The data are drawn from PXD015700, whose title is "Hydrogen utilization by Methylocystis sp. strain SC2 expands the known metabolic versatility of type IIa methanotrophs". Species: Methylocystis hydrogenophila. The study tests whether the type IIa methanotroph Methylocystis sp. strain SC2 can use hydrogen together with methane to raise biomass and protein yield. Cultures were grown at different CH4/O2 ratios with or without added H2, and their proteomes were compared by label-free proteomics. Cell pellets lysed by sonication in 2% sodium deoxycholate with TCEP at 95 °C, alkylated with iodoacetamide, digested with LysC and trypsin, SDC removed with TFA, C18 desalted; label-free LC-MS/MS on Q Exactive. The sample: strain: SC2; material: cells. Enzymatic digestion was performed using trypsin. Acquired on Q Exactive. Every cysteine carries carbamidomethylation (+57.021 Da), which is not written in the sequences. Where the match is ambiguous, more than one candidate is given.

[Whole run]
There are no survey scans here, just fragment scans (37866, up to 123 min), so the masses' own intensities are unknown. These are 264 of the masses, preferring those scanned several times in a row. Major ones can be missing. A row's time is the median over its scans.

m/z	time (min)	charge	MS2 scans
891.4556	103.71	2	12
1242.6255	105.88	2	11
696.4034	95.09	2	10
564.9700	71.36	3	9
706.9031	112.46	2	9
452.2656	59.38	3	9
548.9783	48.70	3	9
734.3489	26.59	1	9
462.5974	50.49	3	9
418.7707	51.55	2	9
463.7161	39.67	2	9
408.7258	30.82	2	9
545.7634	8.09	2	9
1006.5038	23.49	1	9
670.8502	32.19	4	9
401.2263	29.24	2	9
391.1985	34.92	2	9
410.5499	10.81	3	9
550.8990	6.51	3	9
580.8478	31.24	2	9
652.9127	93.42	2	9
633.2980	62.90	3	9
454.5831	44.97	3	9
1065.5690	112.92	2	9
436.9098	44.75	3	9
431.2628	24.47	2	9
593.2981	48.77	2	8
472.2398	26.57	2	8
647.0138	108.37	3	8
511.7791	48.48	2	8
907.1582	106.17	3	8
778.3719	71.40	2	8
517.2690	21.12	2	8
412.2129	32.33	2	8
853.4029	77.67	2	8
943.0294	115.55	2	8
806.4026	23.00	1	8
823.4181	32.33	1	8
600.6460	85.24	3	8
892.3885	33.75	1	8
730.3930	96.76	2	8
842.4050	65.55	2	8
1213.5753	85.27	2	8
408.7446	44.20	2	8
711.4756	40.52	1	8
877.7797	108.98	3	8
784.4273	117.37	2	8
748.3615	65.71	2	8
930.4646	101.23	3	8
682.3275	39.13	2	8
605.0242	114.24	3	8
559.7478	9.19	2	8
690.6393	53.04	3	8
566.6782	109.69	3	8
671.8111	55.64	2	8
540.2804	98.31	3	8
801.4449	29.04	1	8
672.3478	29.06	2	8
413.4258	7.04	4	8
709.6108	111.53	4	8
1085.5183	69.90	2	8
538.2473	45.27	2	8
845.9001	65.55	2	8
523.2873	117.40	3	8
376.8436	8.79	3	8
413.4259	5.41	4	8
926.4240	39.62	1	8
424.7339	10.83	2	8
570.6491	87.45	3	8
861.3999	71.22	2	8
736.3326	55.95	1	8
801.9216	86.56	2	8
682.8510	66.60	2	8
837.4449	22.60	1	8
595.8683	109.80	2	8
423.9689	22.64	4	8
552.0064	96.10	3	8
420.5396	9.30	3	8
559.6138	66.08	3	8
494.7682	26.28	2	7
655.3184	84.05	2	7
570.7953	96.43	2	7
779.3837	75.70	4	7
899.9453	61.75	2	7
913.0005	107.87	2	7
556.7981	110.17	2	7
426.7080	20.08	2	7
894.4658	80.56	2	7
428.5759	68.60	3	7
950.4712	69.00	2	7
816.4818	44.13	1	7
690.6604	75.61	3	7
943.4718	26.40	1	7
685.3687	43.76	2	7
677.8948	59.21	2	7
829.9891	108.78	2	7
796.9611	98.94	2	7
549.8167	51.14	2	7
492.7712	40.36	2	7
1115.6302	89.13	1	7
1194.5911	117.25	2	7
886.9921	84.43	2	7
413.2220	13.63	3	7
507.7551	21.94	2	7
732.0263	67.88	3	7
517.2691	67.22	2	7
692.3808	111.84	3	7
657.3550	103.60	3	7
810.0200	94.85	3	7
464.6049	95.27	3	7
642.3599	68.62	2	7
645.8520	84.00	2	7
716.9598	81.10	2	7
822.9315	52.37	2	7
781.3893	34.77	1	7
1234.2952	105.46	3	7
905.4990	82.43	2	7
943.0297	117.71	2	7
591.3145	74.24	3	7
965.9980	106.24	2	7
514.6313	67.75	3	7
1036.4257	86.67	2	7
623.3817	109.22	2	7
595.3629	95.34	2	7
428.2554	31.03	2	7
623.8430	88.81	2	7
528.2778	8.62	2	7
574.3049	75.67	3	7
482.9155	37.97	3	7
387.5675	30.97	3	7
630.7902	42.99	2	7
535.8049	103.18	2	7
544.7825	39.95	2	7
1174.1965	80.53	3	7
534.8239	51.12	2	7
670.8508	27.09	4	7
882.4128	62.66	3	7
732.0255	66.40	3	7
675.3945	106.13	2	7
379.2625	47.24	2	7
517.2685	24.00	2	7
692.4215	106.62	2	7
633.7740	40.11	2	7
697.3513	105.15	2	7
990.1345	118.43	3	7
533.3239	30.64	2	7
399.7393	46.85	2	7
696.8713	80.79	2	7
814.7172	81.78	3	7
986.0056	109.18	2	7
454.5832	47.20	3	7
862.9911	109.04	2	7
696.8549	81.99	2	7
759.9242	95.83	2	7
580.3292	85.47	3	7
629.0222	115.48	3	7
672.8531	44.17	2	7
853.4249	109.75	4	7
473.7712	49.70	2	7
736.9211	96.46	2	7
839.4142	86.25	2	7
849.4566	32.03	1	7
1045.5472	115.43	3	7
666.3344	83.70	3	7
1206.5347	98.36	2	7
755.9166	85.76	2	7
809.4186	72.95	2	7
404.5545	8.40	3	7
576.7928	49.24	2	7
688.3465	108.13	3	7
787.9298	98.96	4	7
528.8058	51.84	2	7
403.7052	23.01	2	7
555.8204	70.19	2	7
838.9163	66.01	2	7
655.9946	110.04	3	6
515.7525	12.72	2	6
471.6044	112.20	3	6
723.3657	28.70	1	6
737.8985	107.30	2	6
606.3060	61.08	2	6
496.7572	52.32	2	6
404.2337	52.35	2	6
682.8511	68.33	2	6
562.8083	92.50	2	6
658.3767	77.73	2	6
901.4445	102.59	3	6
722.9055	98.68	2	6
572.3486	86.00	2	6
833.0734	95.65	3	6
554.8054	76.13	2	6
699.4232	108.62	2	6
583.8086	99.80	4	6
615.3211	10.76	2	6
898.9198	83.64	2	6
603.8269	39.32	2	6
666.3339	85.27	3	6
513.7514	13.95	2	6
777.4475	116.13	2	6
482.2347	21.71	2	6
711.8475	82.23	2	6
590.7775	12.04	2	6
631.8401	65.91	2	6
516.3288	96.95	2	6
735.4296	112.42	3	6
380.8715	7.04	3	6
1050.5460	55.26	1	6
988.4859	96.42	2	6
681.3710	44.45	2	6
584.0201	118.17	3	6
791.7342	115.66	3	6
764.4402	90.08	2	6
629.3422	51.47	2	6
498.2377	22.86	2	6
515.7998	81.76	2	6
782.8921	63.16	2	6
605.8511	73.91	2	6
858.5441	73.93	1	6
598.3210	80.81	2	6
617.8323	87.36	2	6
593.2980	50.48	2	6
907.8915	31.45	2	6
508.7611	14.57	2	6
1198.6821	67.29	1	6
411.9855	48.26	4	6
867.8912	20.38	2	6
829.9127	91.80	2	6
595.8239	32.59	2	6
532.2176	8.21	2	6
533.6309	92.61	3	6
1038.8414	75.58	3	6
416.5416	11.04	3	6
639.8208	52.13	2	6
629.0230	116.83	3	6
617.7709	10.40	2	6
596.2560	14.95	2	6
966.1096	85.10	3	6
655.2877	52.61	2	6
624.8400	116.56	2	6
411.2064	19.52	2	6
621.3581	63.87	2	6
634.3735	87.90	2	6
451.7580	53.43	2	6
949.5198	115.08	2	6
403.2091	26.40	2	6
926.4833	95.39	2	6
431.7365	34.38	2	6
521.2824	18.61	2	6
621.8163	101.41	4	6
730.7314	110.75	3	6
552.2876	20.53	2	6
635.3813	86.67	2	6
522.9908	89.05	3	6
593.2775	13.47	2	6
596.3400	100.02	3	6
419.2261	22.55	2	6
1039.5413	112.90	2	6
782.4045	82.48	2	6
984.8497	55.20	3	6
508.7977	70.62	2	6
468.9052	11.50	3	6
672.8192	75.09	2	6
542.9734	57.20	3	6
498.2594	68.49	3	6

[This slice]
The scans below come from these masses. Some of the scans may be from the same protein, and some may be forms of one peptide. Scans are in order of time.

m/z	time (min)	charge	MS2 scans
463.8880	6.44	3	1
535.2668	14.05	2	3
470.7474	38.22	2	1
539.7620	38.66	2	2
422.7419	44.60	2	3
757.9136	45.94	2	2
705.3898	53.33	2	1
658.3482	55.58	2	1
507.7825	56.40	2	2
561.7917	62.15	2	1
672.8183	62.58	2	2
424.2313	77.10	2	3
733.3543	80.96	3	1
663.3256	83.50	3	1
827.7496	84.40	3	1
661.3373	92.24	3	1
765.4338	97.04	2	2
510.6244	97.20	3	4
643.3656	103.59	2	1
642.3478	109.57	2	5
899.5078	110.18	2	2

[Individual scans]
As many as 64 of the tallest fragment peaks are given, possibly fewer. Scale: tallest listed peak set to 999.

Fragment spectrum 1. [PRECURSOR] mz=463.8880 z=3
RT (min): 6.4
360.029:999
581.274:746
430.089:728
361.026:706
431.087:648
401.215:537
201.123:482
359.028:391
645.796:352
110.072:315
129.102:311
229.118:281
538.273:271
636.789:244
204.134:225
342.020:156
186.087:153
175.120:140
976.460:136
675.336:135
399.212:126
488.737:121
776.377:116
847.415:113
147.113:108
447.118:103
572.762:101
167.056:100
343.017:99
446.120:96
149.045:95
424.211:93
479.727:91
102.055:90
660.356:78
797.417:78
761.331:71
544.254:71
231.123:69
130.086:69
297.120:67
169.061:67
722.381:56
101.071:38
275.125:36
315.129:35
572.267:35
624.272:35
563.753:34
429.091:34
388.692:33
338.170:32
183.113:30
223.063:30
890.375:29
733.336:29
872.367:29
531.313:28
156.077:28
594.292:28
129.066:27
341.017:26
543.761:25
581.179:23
Best candidate: VEGQEATHHPER (0.99)
Source protein: Aminoglycoside phosphotransferase family protein (F7D13_12180, A0ABX6EJF2, Methylocystis rosea)
Peak annotations: 101.071 -> imm(Q), 102.055 -> imm(E), 110.072 -> imm(H), 175.120 -> y1+, 186.087 -> GQ internal, 201.123 -> a2+, 229.118 -> b2+, 275.125 -> HH internal, 297.120 -> EGQ-H2O internal, 315.129 -> EGQ internal, 338.170 -> y5++, 388.692 -> y6++, 401.215 -> y3+, 424.211 -> y7++, 479.727 -> y8-H2O++, 488.737 -> y8++, 538.273 -> y4+, 543.761 -> b10++, 544.254 -> y9-NH3++, 572.267 -> y10-H2O++, 572.762 -> y10-NH3++, 581.274 -> y10++, 636.789 -> y11-H2O++, 645.796 -> y11++, 675.336 -> y5+, 776.377 -> y6+, 847.415 -> y7+, 976.460 -> y8+

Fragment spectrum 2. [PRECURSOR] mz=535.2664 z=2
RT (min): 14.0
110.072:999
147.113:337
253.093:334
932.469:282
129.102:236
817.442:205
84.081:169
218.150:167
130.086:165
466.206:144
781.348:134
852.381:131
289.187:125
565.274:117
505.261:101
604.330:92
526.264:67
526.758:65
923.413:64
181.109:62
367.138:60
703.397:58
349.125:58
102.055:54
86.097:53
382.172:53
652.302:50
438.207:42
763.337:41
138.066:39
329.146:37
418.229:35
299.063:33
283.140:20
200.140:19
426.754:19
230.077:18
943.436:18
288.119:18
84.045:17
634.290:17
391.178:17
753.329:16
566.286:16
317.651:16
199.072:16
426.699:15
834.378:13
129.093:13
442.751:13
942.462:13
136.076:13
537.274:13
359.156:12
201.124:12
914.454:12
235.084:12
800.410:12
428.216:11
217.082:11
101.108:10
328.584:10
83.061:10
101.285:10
Best candidate: unknown

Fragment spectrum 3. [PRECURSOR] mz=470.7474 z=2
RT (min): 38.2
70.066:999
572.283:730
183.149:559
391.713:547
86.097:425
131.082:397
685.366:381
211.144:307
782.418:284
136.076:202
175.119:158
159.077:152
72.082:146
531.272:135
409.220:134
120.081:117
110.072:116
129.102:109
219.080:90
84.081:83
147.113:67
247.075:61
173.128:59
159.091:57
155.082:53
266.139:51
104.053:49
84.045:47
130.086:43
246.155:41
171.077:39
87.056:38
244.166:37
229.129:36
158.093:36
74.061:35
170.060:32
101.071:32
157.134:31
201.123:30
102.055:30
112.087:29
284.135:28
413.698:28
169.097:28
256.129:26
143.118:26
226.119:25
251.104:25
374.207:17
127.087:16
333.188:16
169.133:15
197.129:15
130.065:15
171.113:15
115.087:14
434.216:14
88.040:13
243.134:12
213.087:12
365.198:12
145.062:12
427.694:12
Best candidate: SAPLYYAR (0.99)
Source protein: PetM family of cytochrome b6f complex subunit 7 (EHO51_14890, A0A3G8M9J3, Methylocystis rosea)
Peak annotations: 70.066 -> imm(P), 86.097 -> imm(L/I), 112.087 -> imm(R-NH3), 131.082 -> a2+, 136.076 -> imm(Y), 158.093 -> y1-NH3+, 159.077 -> b2+, 169.097 -> AP internal, 175.119 -> y1+, 183.149 -> PL-CO internal, 211.144 -> PL internal, 229.129 -> y2-NH3+, 246.155 -> y2+, 256.129 -> b3+, 374.207 -> PLY internal, 391.713 -> y6++, 409.220 -> y3+, 572.283 -> y4+, 685.366 -> y5+, 782.418 -> y6+

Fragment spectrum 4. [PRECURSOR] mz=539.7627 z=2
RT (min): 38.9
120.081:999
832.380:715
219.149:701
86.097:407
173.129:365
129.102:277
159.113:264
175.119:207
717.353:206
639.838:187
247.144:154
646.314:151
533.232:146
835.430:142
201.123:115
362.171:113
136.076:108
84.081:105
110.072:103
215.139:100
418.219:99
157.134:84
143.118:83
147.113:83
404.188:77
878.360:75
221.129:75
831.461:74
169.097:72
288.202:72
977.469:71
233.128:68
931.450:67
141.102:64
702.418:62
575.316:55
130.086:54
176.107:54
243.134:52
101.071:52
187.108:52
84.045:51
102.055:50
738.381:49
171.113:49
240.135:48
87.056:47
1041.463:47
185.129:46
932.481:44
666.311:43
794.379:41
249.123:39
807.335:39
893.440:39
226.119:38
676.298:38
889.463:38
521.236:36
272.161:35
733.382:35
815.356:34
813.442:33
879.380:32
Best candidate: FVDAIENDR (0.99)
Source protein: NAD-dependent epimerase/dehydratase family protein (F7D13_10025, A0ABX6EIW0, Methylocystis rosea)
Peak annotations: 84.045 -> imm(E-H2O), 86.097 -> imm(L/I), 87.056 -> imm(N), 102.055 -> imm(E), 120.081 -> imm(F), 157.134 -> AI-CO internal, 175.119 -> y1+, 185.129 -> AI internal, 215.139 -> IE-CO internal, 219.149 -> a2+, 243.134 -> IE internal, 247.144 -> b2+, 362.171 -> b3+, 404.188 -> y3+, 533.232 -> y4+, 646.314 -> y5+, 717.353 -> y6+, 815.356 -> y7-NH3+, 832.380 -> y7+, 931.450 -> y8+

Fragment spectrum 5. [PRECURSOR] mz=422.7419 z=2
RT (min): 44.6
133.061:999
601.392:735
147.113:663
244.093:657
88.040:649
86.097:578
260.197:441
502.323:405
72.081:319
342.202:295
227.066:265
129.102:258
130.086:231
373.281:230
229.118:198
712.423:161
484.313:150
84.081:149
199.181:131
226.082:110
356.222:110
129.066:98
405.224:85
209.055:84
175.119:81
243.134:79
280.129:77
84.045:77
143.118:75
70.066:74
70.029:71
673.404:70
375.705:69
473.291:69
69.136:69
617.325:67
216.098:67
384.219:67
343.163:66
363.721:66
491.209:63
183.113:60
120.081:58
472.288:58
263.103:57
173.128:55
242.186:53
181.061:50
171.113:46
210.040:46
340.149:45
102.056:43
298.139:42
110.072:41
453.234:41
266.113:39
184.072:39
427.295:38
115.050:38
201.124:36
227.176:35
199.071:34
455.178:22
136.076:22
Best candidate: DQVELLK (0.99)
Source protein: Complex I NDUFA9 subunit family protein (F7D13_10435, A0ABX6EI10, Methylocystis rosea)
Peak annotations: 72.081 -> imm(V), 84.045 -> imm(E-H2O), 84.081 -> imm(K-NH3), 86.097 -> imm(L/I), 88.040 -> a1+, 102.056 -> imm(E), 129.102 -> y1-H2O+, 130.086 -> y1-NH3+, 147.113 -> y1+, 199.181 -> LL-CO internal, 201.124 -> VE-CO internal, 216.098 -> a2+, 226.082 -> b2-H2O+, 227.066 -> b2-NH3+, 227.176 -> LL internal, 229.118 -> VE internal, 242.186 -> y2-H2O+, 243.134 -> EL internal, 244.093 -> b2+, 260.197 -> y2+, 342.202 -> VEL internal, 343.163 -> b3+, 356.222 -> y6-H2O++, 373.281 -> y3+, 455.178 -> b4-NH3+, 484.313 -> y4-H2O+, 502.323 -> y4+, 601.392 -> y5+, 712.423 -> y6-NH3+

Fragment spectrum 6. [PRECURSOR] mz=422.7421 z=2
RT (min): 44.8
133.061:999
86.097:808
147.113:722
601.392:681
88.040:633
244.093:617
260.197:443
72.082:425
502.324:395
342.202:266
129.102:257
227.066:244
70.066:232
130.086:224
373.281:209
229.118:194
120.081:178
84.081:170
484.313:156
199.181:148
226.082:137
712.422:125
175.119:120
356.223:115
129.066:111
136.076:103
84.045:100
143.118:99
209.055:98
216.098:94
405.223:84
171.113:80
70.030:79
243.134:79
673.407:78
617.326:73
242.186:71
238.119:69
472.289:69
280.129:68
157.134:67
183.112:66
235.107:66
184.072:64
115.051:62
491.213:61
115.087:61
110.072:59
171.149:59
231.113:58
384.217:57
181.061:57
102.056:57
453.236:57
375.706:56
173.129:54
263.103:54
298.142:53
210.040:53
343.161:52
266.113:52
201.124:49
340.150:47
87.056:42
The same precursor as scan 5 and at about the same time. The peaks in common include that scan's b2+, b3+, y1+, y2+, y3+, y4+ and y5+.
Best candidate: DQVELLK (0.99)
Source protein: Complex I NDUFA9 subunit family protein (F7D13_10435, A0ABX6EI10, Methylocystis rosea)
Peak annotations: 72.082 -> imm(V), 84.045 -> imm(E-H2O), 84.081 -> imm(K-NH3), 86.097 -> imm(L/I), 88.040 -> a1+, 102.056 -> imm(E), 129.102 -> y1-H2O+, 130.086 -> y1-NH3+, 147.113 -> y1+, 201.124 -> VE-CO internal, 216.098 -> a2+, 226.082 -> b2-H2O+, 227.066 -> b2-NH3+, 229.118 -> VE internal, 242.186 -> y2-H2O+, 243.134 -> EL internal, 244.093 -> b2+, 260.197 -> y2+, 342.202 -> VEL internal, 343.161 -> b3+, 356.223 -> y6-H2O++, 373.281 -> y3+, 484.313 -> y4-H2O+, 502.324 -> y4+, 601.392 -> y5+, 712.422 -> y6-NH3+

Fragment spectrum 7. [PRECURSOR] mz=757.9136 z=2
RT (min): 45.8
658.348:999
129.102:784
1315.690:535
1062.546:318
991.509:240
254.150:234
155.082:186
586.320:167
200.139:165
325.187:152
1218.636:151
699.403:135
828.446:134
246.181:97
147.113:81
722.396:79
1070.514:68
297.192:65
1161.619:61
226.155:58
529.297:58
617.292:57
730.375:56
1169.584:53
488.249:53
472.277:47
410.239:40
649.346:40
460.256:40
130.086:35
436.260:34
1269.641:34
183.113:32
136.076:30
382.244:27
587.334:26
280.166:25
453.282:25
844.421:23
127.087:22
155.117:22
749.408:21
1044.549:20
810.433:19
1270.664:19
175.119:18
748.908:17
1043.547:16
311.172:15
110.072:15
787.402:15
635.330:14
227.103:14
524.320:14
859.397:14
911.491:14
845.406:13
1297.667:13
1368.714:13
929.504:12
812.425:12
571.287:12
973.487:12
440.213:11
Best candidate: AKPGVAYELGGPEVK (0.99)
Source protein: Complex I NDUFA9 subunit family protein (F7D13_10435, A0ABX6EI10, Methylocystis rosea)
Peak annotations: 127.087 -> PG-CO internal, 129.102 -> y1-H2O+, 130.086 -> y1-NH3+, 136.076 -> imm(Y), 147.113 -> y1+, 155.082 -> PG internal, 183.113 -> b2-NH3+, 200.139 -> b2+, 226.155 -> KP internal, 227.103 -> PE internal, 246.181 -> y2+, 254.150 -> PGV internal, 280.166 -> b3-NH3+, 297.192 -> b3+, 325.187 -> PGVA internal, 382.244 -> KPGV internal, 453.282 -> b5+, 472.277 -> y4+, 488.249 -> PGVAY internal, 524.320 -> b6+, 529.297 -> y5+, 586.320 -> y6+, 617.292 -> PGVAYE internal, 635.330 -> b13++, 649.346 -> y13-H2O++, 658.348 -> y13++, 699.403 -> y7+, 722.396 -> y14++, 748.908 -> precursor-H2O++, 749.408 -> precursor-NH3++, 810.433 -> y8-H2O+, 828.446 -> y8+, 911.491 -> b9-H2O+, 929.504 -> b9+, 991.509 -> y9+, 1043.547 -> b11+, 1044.549 -> b11+ 13C, 1062.546 -> y10+, 1161.619 -> y11+, 1218.636 -> y12+, 1269.641 -> b13+, 1297.667 -> y13-H2O+, 1315.690 -> y13+, 1368.714 -> b14+

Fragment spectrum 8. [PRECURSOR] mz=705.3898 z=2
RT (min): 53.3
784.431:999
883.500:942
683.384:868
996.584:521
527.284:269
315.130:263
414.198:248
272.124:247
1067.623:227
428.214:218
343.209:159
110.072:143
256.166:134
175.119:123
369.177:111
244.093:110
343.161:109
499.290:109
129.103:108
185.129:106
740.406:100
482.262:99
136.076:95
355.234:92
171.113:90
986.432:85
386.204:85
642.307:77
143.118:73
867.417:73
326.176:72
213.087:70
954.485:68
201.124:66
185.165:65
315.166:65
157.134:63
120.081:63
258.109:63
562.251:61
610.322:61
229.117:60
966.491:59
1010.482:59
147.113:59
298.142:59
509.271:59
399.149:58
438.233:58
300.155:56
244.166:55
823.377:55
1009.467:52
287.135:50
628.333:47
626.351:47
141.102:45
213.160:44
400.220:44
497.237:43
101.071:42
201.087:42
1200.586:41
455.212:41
Best candidate: unknown

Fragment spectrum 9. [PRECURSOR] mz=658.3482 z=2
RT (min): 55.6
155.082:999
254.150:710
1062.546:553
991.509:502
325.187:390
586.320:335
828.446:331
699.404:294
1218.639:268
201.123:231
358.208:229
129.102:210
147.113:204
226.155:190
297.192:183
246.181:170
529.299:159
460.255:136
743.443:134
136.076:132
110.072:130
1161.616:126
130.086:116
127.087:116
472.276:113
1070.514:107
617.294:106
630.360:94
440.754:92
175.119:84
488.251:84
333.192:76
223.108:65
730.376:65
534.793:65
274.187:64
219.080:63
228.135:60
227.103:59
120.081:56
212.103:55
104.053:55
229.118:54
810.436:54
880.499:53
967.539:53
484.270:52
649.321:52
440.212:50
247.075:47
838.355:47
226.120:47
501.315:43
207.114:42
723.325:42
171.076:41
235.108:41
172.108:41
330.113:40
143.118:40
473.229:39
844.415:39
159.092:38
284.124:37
Relative to scan 7, this peptide measures about 199.13 Da lighter. Shared peaks include scan 7's y5+, y6+, y7+, y8+, y9+, y10+, y11+ and y12+. Moved by the same mass: scan 7's b5+ to 254.150 (b3+ here), b6+ to 325.187 (b4+ here), b9+ to 730.376 (b7+ here), b11+ to 844.415 (b9+ here), b13+ to 1070.514 (b11+ here).
Best candidate: PGVAYELGGPEVK (0.99)
Source protein: Complex I NDUFA9 subunit family protein (F7D13_10435, A0ABX6EI10, Methylocystis rosea)
Peak annotations: 127.087 -> a2+, 129.102 -> y1-H2O+, 130.086 -> y1-NH3+, 136.076 -> imm(Y), 147.113 -> y1+, 155.082 -> b2+, 201.123 -> EV-CO internal, 207.114 -> AY-CO internal, 212.103 -> GGP internal, 226.155 -> a3+, 227.103 -> PE internal, 228.135 -> GVA internal, 229.118 -> EV internal, 235.108 -> AY internal, 246.181 -> y2+, 254.150 -> b3+, 284.124 -> GPE internal, 297.192 -> a4+, 325.187 -> b4+, 460.255 -> a5+, 472.276 -> y4+, 488.251 -> b5+, 529.299 -> y5+, 586.320 -> y6+, 617.294 -> b6+, 699.404 -> y7+, 730.376 -> b7+, 810.436 -> y8-H2O+, 828.446 -> y8+, 844.415 -> b9+, 991.509 -> y9+, 1062.546 -> y10+, 1070.514 -> b11+, 1161.616 -> y11+, 1218.639 -> y12+

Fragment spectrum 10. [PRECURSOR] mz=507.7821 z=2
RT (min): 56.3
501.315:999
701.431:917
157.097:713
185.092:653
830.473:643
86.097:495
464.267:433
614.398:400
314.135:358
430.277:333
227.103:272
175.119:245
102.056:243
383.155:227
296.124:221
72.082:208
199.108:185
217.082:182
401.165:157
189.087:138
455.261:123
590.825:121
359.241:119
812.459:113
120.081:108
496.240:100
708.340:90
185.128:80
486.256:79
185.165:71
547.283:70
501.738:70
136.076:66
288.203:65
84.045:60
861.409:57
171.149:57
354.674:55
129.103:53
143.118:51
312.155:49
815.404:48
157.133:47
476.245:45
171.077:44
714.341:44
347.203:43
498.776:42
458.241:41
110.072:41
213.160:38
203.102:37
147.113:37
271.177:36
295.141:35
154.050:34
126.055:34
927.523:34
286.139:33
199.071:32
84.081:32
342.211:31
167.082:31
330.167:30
Best candidate: SPESIAAALR (0.99)
Source protein: Complex I NDUFA9 subunit family protein (F7D13_10435, A0ABX6EI10, Methylocystis rosea)
Peak annotations: 84.045 -> imm(E-H2O), 86.097 -> imm(L/I), 102.056 -> imm(E), 157.097 -> a2+, 157.133 -> IA-CO internal, 167.082 -> b2-H2O+, 175.119 -> y1+, 185.092 -> b2+, 185.128 -> IA internal, 189.087 -> ES-CO internal, 199.071 -> ES-H2O internal, 199.108 -> PE-CO internal, 217.082 -> ES internal, 227.103 -> PE internal, 271.177 -> y2-NH3+, 286.139 -> a3+, 288.203 -> y2+, 296.124 -> b3-H2O+, 312.155 -> ESI-H2O internal, 314.135 -> b3+, 330.167 -> ESI internal, 342.211 -> y3-NH3+, 359.241 -> y3+, 383.155 -> b4-H2O+, 401.165 -> b4+, 430.277 -> y4+, 455.261 -> y9-H2O++, 464.267 -> y9++, 496.240 -> b5-H2O+, 498.776 -> precursor-H2O++, 501.315 -> y5+, 614.398 -> y6+, 701.431 -> y7+, 812.459 -> y8-H2O+, 830.473 -> y8+, 927.523 -> y9+

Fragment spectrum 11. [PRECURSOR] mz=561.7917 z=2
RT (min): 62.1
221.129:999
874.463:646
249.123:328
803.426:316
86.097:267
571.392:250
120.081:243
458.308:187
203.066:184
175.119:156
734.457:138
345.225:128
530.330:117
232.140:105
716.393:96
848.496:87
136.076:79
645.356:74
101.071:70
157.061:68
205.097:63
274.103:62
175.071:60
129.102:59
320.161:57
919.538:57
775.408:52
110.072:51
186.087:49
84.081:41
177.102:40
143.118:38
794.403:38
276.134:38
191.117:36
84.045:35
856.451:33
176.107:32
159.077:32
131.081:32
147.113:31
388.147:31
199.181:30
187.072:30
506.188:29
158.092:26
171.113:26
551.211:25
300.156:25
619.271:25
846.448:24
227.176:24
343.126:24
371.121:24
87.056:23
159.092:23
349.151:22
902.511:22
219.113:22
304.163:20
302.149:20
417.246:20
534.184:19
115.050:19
Best candidate: TFASADLLER (0.99)
Source protein: NAD-dependent epimerase/dehydratase family protein (F7D13_10025, A0ABX6EIW0, Methylocystis rosea)
Peak annotations: 84.045 -> imm(E-H2O), 86.097 -> imm(L/I), 120.081 -> imm(F), 131.081 -> AS-CO internal, 158.092 -> y1-NH3+, 159.077 -> AS internal, 175.119 -> y1+, 187.072 -> AD internal, 191.117 -> FA-CO internal, 199.181 -> LL-CO internal, 219.113 -> FA internal, 221.129 -> a2+, 227.176 -> LL internal, 249.123 -> b2+, 300.156 -> ADL internal, 302.149 -> b3-H2O+, 304.163 -> y2+, 320.161 -> b3+, 417.246 -> y3+, 530.330 -> y4+, 645.356 -> y5+, 716.393 -> y6+, 803.426 -> y7+, 856.451 -> y8-H2O+, 874.463 -> y8+
Probably mixed in: SDANYLIIGR/2 at m/z 561.30, with 203.066 -> b2+, 232.140 -> y2+, 274.103 -> b3+, 345.225 -> y3+, 388.147 -> b4+, 458.308 -> y4+, 551.211 -> b5+, 571.392 -> y5+, 734.457 -> y6+, 848.496 -> y7+, 919.538 -> y8+

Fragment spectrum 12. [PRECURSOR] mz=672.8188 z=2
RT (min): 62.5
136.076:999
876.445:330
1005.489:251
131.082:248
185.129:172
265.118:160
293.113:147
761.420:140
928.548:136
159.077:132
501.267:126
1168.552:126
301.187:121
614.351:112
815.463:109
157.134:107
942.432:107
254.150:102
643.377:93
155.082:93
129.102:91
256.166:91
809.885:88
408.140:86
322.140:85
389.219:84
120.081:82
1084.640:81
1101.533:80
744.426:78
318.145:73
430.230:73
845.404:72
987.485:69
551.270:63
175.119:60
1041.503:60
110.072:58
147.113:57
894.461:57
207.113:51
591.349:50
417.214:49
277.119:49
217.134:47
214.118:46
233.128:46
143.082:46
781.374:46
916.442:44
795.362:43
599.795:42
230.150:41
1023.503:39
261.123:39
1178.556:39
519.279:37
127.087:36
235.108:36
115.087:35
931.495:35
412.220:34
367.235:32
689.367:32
Best candidate: unknown

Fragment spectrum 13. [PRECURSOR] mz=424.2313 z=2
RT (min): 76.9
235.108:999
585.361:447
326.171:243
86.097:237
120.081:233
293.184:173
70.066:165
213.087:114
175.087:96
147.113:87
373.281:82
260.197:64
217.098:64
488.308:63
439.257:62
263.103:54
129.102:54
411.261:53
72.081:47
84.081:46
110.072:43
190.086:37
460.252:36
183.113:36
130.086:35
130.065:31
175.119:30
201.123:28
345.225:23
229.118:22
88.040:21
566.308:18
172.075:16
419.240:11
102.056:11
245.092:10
Best candidate: DFPDLLK (0.90)
Source protein: Cystathionine gamma-synthase (EHO51_05795, A0A3G8M2T0, Methylocystis rosea)
Peak annotations: 70.066 -> imm(P), 84.081 -> imm(K-NH3), 86.097 -> imm(L/I), 88.040 -> a1+, 120.081 -> imm(F), 129.102 -> y1-H2O+, 130.086 -> y1-NH3+, 147.113 -> y1+, 201.123 -> DL-CO internal, 213.087 -> PD internal, 229.118 -> DL internal, 235.108 -> a2+, 245.092 -> b2-H2O+, 260.197 -> y2+, 263.103 -> b2+, 293.184 -> y5++, 326.171 -> PDL internal, 373.281 -> y3+, 439.257 -> PDLL internal, 488.308 -> y4+, 585.361 -> y5+

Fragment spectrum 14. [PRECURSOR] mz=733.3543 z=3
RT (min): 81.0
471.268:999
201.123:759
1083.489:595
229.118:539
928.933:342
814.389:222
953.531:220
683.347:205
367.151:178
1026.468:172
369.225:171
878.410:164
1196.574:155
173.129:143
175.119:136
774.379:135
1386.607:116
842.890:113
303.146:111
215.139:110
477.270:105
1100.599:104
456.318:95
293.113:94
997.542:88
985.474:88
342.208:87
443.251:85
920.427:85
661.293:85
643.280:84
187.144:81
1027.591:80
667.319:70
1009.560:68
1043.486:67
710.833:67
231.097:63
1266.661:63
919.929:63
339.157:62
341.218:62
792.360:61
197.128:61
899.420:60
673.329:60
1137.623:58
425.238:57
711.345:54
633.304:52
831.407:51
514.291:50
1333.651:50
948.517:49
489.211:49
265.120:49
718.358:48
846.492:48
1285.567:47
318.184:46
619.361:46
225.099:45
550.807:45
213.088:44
Best candidate: DLITATYSHIGPDMPDPAQR (0.99)
Source protein: Cystathionine gamma-synthase (EHO51_05795, A0A3G8M2T0, Methylocystis rosea)
Peak annotations: 175.119 -> y1+, 187.144 -> IT-CO internal, 197.128 -> IT-H2O internal, 201.123 -> a2+, 213.088 -> PD internal, 215.139 -> IT internal, 225.099 -> SH internal, 229.118 -> b2+, 265.120 -> TY internal, 425.238 -> b4-H2O+, 443.251 -> b4+, 471.268 -> y4+, 489.211 -> TYSH internal, 514.291 -> b5+, 667.319 -> y12++, 683.347 -> y6+, 710.833 -> y13++, 792.360 -> y14++, 814.389 -> y7+, 842.890 -> y15++, 878.410 -> y16++, 919.929 -> y17-H2O++, 920.427 -> y17-NH3++, 928.933 -> y17++, 985.474 -> y18++, 1026.468 -> y9+, 1083.489 -> y10+, 1196.574 -> y11+

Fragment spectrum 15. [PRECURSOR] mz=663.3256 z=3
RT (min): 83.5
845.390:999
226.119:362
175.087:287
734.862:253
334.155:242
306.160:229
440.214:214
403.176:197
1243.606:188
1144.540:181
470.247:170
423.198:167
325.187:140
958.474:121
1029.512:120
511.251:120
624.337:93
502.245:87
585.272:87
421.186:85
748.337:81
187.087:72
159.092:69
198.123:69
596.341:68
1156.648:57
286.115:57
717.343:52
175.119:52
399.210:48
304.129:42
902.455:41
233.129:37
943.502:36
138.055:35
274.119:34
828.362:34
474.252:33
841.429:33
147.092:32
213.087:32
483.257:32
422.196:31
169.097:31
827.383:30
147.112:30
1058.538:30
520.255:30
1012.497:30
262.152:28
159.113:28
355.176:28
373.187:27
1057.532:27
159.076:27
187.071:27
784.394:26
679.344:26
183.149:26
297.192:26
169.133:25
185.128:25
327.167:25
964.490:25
Best candidate: FWSVPQVDALPYDAHSR (0.99)
Source protein: Cystathionine gamma-synthase (EHO51_05795, A0A3G8M2T0, Methylocystis rosea)
Peak annotations: 159.076 -> DA-CO internal, 159.092 -> imm(W), 175.119 -> y1+, 185.128 -> AL internal, 187.071 -> DA internal, 198.123 -> PQ-CO internal, 226.119 -> PQ internal, 262.152 -> y2+, 274.119 -> WS internal, 306.160 -> a2+, 325.187 -> VPQ internal, 334.155 -> b2+, 355.176 -> WSV-H2O internal, 373.187 -> WSV internal, 399.210 -> y3+, 403.176 -> b3-H2O+, 421.186 -> b3+, 423.198 -> y7++, 440.214 -> PQVD internal, 470.247 -> y4+, 502.245 -> b4-H2O+, 511.251 -> PQVDA internal, 520.255 -> b4+, 585.272 -> y5+, 624.337 -> PQVDAL internal, 734.862 -> y13++, 748.337 -> y6+, 784.394 -> y14++, 827.383 -> y7-H2O+, 828.362 -> y7-NH3+, 845.390 -> y7+, 958.474 -> y8+, 1012.497 -> b9-H2O+, 1029.512 -> y9+, 1144.540 -> y10+, 1243.606 -> y11+

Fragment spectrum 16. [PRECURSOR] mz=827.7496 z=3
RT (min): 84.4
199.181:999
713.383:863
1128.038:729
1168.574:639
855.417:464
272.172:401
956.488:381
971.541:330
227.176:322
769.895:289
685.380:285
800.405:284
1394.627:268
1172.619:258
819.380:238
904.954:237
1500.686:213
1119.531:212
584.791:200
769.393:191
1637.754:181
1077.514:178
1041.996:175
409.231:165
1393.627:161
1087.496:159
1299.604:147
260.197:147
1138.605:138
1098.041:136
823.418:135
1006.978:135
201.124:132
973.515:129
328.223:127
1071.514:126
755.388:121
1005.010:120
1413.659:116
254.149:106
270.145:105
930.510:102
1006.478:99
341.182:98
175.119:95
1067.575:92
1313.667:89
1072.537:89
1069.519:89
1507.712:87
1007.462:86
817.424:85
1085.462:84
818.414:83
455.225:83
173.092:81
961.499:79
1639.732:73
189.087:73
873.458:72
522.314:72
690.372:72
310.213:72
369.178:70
Best candidate: LITAANFIHSNMPDGVDYLHPR (0.99)
Source protein: Cystathionine gamma-synthase (EHO51_05795, A0A3G8M2T0, Methylocystis rosea)
Peak annotations: 173.092 -> TA internal, 175.119 -> y1+, 199.181 -> a2+, 227.176 -> b2+, 272.172 -> y2+, 310.213 -> b3-H2O+, 328.223 -> b3+, 369.178 -> PDGV internal, 409.231 -> y3+, 522.314 -> y4+, 584.791 -> y10++, 685.380 -> y5+, 800.405 -> y6+, 819.380 -> y14++, 956.488 -> y8+, 1006.478 -> y17++, 1006.978 -> y17++ 13C, 1041.996 -> y18++, 1071.514 -> y9+, 1077.514 -> y19++, 1119.531 -> y20-NH3++, 1128.038 -> y20++, 1168.574 -> y10+, 1313.667 -> b12+, 1413.659 -> y12+, 1500.686 -> y13+, 1637.754 -> y14+

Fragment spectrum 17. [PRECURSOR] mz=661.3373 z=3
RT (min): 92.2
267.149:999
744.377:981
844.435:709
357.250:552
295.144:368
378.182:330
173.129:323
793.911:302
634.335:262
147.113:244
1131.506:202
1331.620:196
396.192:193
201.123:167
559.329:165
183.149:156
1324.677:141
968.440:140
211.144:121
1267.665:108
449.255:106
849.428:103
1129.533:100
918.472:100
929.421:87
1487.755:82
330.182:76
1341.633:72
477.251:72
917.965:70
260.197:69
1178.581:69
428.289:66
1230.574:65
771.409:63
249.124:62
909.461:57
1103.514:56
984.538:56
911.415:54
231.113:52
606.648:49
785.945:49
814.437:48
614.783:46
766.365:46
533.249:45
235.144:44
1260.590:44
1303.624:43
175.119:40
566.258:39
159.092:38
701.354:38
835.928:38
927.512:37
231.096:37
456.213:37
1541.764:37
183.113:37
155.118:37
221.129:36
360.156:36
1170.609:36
Best candidate: FFTVYGPWGRPDMAPLK (0.99)
Source protein: NAD-dependent epimerase/dehydratase family protein (F7D13_10025, A0ABX6EIW0, Methylocystis rosea)
Peak annotations: 147.113 -> y1+, 159.092 -> imm(W), 173.129 -> TV-CO internal, 183.113 -> TV-H2O internal, 183.149 -> PL-CO internal, 201.123 -> TV internal, 211.144 -> PL internal, 221.129 -> FT-CO internal, 231.113 -> FT-H2O internal, 249.124 -> FT internal, 260.197 -> y2+, 267.149 -> a2+, 295.144 -> b2+, 357.250 -> y3+, 378.182 -> b3-H2O+, 396.192 -> b3+, 428.289 -> y4+, 477.251 -> b4-H2O+, 559.329 -> y5+, 634.335 -> y11++, 744.377 -> y13++, 771.409 -> y7+, 793.911 -> y14++, 835.928 -> y15-NH3++, 844.435 -> y15++, 917.965 -> y16++, 918.472 -> y16++ 13C, 927.512 -> y8+, 984.538 -> y9+, 1170.609 -> y10+, 1267.665 -> y11+, 1324.677 -> y12+, 1487.755 -> y13+

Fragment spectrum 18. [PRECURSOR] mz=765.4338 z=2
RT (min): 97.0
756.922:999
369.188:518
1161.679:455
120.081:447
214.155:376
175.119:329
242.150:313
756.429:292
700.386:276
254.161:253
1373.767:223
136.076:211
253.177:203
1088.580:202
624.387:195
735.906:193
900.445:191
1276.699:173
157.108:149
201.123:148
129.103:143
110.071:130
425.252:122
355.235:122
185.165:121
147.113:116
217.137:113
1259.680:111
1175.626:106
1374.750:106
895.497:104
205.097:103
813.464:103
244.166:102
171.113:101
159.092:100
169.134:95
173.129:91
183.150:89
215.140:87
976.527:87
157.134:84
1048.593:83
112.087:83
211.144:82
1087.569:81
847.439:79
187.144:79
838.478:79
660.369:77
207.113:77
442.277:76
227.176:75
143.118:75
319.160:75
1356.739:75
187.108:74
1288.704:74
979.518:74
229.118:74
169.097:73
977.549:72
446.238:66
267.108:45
Best candidate: RPDLAFFLQPLGR (0.99)
Source protein: Complex I NDUFA9 subunit family protein (F7D13_10435, A0ABX6EI10, Methylocystis rosea)
Peak annotations: 112.087 -> imm(R-NH3), 120.081 -> imm(F), 143.118 -> LG-CO internal, 157.108 -> y1-H2O+, 171.113 -> LG internal, 175.119 -> y1+, 183.150 -> PL-CO internal, 201.123 -> DL-CO internal, 211.144 -> PL internal, 214.155 -> LQ-CO internal, 229.118 -> DL internal, 242.150 -> LQ internal, 254.161 -> b2+, 369.188 -> b3+, 425.252 -> y4-NH3+, 442.277 -> y4+, 700.386 -> b6+, 756.429 -> precursor-H2O++, 756.922 -> precursor-NH3++, 813.464 -> y7-NH3+, 847.439 -> b7+, 977.549 -> y8+, 1048.593 -> y9+, 1088.580 -> b9+, 1161.679 -> y10+, 1259.680 -> y11-NH3+, 1276.699 -> y11+, 1356.739 -> y12-NH3+, 1373.767 -> y12+

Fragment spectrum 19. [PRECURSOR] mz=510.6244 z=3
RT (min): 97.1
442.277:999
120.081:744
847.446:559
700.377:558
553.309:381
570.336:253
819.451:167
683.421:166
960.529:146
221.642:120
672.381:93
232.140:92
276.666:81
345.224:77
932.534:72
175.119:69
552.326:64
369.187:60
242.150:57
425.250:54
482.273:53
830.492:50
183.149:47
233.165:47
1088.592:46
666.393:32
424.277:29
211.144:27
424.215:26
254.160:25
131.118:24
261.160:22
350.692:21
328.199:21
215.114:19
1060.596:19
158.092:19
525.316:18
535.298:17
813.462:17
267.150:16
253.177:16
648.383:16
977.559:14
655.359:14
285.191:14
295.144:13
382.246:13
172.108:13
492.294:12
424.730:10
Same neutral mass as scan 18, in a different charge state and at about the same time. The peaks in common include that scan's b2+, b3+, b6+, b7+, b9+, y1+, y4+ and y8+.
Best candidate: RPDLAFFLQPLGR (0.99)
Source protein: Complex I NDUFA9 subunit family protein (F7D13_10435, A0ABX6EI10, Methylocystis rosea)
Peak annotations: 120.081 -> imm(F), 158.092 -> y1-NH3+, 175.119 -> y1+, 183.149 -> PL-CO internal, 211.144 -> PL internal, 215.114 -> y2-NH3+, 221.642 -> y4++, 232.140 -> y2+, 233.165 -> FL-CO internal, 242.150 -> LQ internal, 254.160 -> b2+, 261.160 -> FL internal, 267.150 -> FF-CO internal, 295.144 -> FF internal, 328.199 -> y3-NH3+, 345.224 -> y3+, 350.692 -> b6++, 369.187 -> b3+, 425.250 -> y4-NH3+, 442.277 -> y4+, 482.273 -> b4+, 525.316 -> a5+, 535.298 -> b5-H2O+, 553.309 -> b5+, 570.336 -> y5+, 666.393 -> y6-NH3+, 672.381 -> a6+, 683.421 -> y6+, 700.377 -> b6+, 813.462 -> y7-NH3+, 819.451 -> a7+, 830.492 -> y7+, 847.446 -> b7+, 932.534 -> a8+, 960.529 -> b8+, 977.559 -> y8+, 1060.596 -> a9+, 1088.592 -> b9+

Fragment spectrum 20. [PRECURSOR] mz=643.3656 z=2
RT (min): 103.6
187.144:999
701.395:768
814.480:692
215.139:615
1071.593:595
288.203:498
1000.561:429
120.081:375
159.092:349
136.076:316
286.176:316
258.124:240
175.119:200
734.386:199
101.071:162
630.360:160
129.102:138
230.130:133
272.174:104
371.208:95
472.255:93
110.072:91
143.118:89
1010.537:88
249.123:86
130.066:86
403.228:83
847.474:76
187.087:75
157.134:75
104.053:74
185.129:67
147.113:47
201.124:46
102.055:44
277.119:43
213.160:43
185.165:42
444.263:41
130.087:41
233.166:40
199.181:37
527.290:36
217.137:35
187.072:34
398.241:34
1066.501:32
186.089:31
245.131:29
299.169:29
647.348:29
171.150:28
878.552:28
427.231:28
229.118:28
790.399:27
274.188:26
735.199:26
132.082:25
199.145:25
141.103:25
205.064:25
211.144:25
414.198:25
Best candidate: TLAWLANLDLR (0.99)
Source protein: Uncharacterized protein (F7D13_06185, A0ABX6EG40, Methylocystis rosea)
Peak annotations: 157.134 -> LA-CO internal, 159.092 -> imm(W), 175.119 -> y1+, 185.129 -> LA internal, 186.089 -> AN internal, 187.144 -> a2+, 201.124 -> LD-CO internal, 215.139 -> b2+, 229.118 -> LD internal, 230.130 -> AW-CO internal, 258.124 -> AW internal, 286.176 -> b3+, 288.203 -> y2+, 371.208 -> LAW internal, 403.228 -> y3+, 414.198 -> ANLD internal, 444.263 -> a4+, 472.255 -> b4+, 527.290 -> y9-H2O++, 630.360 -> y5+, 701.395 -> y6+, 814.480 -> y7+, 1000.561 -> y8+, 1071.593 -> y9+

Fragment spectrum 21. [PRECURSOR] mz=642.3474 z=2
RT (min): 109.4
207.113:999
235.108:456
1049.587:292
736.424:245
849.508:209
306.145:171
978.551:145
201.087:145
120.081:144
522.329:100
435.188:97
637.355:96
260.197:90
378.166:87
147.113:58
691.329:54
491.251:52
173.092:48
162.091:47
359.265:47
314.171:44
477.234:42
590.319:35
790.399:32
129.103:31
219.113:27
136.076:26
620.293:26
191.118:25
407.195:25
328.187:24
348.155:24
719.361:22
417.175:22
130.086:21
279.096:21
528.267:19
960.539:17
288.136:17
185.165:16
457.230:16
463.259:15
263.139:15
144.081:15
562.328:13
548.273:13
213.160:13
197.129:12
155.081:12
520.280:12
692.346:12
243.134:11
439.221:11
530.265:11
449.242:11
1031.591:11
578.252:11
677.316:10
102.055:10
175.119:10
Best candidate: SFAEIVDYVLK (0.99)
Source protein: Complex I NDUFA9 subunit family protein (F7D13_10435, A0ABX6EI10, Methylocystis rosea)
Peak annotations: 102.055 -> imm(E), 120.081 -> imm(F), 129.103 -> y1-H2O+, 130.086 -> y1-NH3+, 136.076 -> imm(Y), 147.113 -> y1+, 173.092 -> AE-CO internal, 185.165 -> IV-CO internal, 191.118 -> FA-CO internal, 201.087 -> AE internal, 207.113 -> a2+, 213.160 -> IV internal, 219.113 -> FA internal, 235.108 -> b2+, 243.134 -> EI internal, 260.197 -> y2+, 263.139 -> YV internal, 279.096 -> DY internal, 288.136 -> b3-H2O+, 306.145 -> b3+, 314.171 -> AEI internal, 328.187 -> IVD internal, 348.155 -> FAE internal, 359.265 -> y3+, 378.166 -> VDY internal, 407.195 -> a4+, 417.175 -> b4-H2O+, 435.188 -> b4+, 457.230 -> EIVD internal, 477.234 -> VDYV internal, 491.251 -> IVDY internal, 520.280 -> a5+, 522.329 -> y4+, 530.265 -> b5-H2O+, 548.273 -> b5+, 590.319 -> y10-NH3++, 637.355 -> y5+, 736.424 -> y6+, 849.508 -> y7+, 960.539 -> y8-H2O+, 978.551 -> y8+, 1049.587 -> y9+

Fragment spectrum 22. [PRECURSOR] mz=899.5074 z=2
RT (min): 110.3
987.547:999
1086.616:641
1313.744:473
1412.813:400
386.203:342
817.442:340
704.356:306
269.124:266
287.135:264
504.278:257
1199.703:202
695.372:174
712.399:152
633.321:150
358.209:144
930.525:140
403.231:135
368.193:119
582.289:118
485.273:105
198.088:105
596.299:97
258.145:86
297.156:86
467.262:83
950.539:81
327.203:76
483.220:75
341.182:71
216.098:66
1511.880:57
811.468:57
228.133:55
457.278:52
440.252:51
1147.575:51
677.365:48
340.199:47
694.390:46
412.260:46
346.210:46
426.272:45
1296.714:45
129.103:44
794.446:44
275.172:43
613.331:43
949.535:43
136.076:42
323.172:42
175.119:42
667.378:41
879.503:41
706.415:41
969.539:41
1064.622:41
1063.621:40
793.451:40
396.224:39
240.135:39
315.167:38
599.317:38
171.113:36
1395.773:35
Best candidate: GASAVVNLVGILAETGAQK (0.99)
Source protein: Complex I NDUFA9 subunit family protein (F7D13_10435, A0ABX6EI10, Methylocystis rosea)
Peak annotations: 129.103 -> y1-H2O+, 171.113 -> AV internal, 198.088 -> b3-H2O+, 216.098 -> b3+, 228.133 -> NL internal, 258.145 -> y2-NH3+, 269.124 -> b4-H2O+, 275.172 -> y2+, 287.135 -> b4+, 327.203 -> VNL internal, 346.210 -> y3+, 358.209 -> a5+, 368.193 -> b5-H2O+, 386.203 -> b5+, 403.231 -> y4+, 426.272 -> VVNL internal, 457.278 -> a6+, 467.262 -> b6-H2O+, 485.273 -> b6+, 504.278 -> y5+, 582.289 -> b7-NH3+, 599.317 -> b7+, 633.321 -> y6+, 694.390 -> b8-H2O+, 695.372 -> b8-NH3+, 704.356 -> y7+, 712.399 -> b8+, 793.451 -> b9-H2O+, 794.446 -> b9-NH3+, 811.468 -> b9+, 817.442 -> y8+, 930.525 -> y9+, 969.539 -> y10-H2O+, 987.547 -> y10+, 1086.616 -> y11+, 1199.703 -> y12+, 1296.714 -> y13-NH3+, 1313.744 -> y13+, 1395.773 -> b15+, 1412.813 -> y14+, 1511.880 -> y15+

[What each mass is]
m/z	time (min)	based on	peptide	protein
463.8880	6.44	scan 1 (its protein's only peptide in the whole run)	VEGQEATHHPER	Aminoglycoside phosphotransferase family protein (A0ABX6EJF2) (rests on one peptide)
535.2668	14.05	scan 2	unknown	-
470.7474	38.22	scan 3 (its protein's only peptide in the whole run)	SAPLYYAR	PetM family of cytochrome b6f complex subunit 7 (A0A3G8M9J3) (rests on one peptide)
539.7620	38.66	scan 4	FVDAIENDR	NAD-dependent epimerase/dehydratase family protein (A0ABX6EIW0)
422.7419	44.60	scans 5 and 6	DQVELLK	Complex I NDUFA9 subunit family protein (A0ABX6EI10)
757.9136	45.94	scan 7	AKPGVAYELGGPEVK	Complex I NDUFA9 subunit family protein (A0ABX6EI10)
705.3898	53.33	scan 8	unknown	-
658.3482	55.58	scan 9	PGVAYELGGPEVK	Complex I NDUFA9 subunit family protein (A0ABX6EI10)
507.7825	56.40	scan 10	SPESIAAALR	Complex I NDUFA9 subunit family protein (A0ABX6EI10)
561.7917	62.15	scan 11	TFASADLLER	NAD-dependent epimerase/dehydratase family protein (A0ABX6EIW0)
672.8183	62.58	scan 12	unknown	-
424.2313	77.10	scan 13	DFPDLLK	Cystathionine gamma-synthase (A0A3G8M2T0)
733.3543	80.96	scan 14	DLITATYSHIGPDMPDPAQR	Cystathionine gamma-synthase (A0A3G8M2T0)
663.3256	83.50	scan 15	FWSVPQVDALPYDAHSR	Cystathionine gamma-synthase (A0A3G8M2T0)
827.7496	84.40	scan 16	LITAANFIHSNMPDGVDYLHPR	Cystathionine gamma-synthase (A0A3G8M2T0)
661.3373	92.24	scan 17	FFTVYGPWGRPDMAPLK	NAD-dependent epimerase/dehydratase family protein (A0ABX6EIW0)
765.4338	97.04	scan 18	RPDLAFFLQPLGR	Complex I NDUFA9 subunit family protein (A0ABX6EI10)
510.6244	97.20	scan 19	RPDLAFFLQPLGR	Complex I NDUFA9 subunit family protein (A0ABX6EI10)
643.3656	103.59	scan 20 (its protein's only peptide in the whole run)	TLAWLANLDLR	Uncharacterized protein (A0ABX6EG40) (rests on one peptide)
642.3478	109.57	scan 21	SFAEIVDYVLK	Complex I NDUFA9 subunit family protein (A0ABX6EI10)
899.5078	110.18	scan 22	GASAVVNLVGILAETGAQK	Complex I NDUFA9 subunit family protein (A0ABX6EI10)

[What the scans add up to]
- Scans 4, 11 and 17: 3 peptides of NAD-dependent epimerase/dehydratase family protein (F7D13_10025, A0ABX6EIW0, Methylocystis rosea). These scans cover residues 179-204 and 294-303 of its 336 residues.
- Scans 5, 6, 7, 9, 10, 18, 19, 21 and 22: 7 peptides of Complex I NDUFA9 subunit family protein (F7D13_10435, A0ABX6EI10, Methylocystis rosea). These scans cover residues 45-57, 70-98, 214-239 and 282-288 of its 343 residues.
- Scans 13, 14, 15 and 16: 4 peptides of Cystathionine gamma-synthase (EHO51_05795, A0A3G8M2T0, Methylocystis rosea). These scans cover residues 31-47, 54-73, 231-252 and 279-285 of its 332 residues.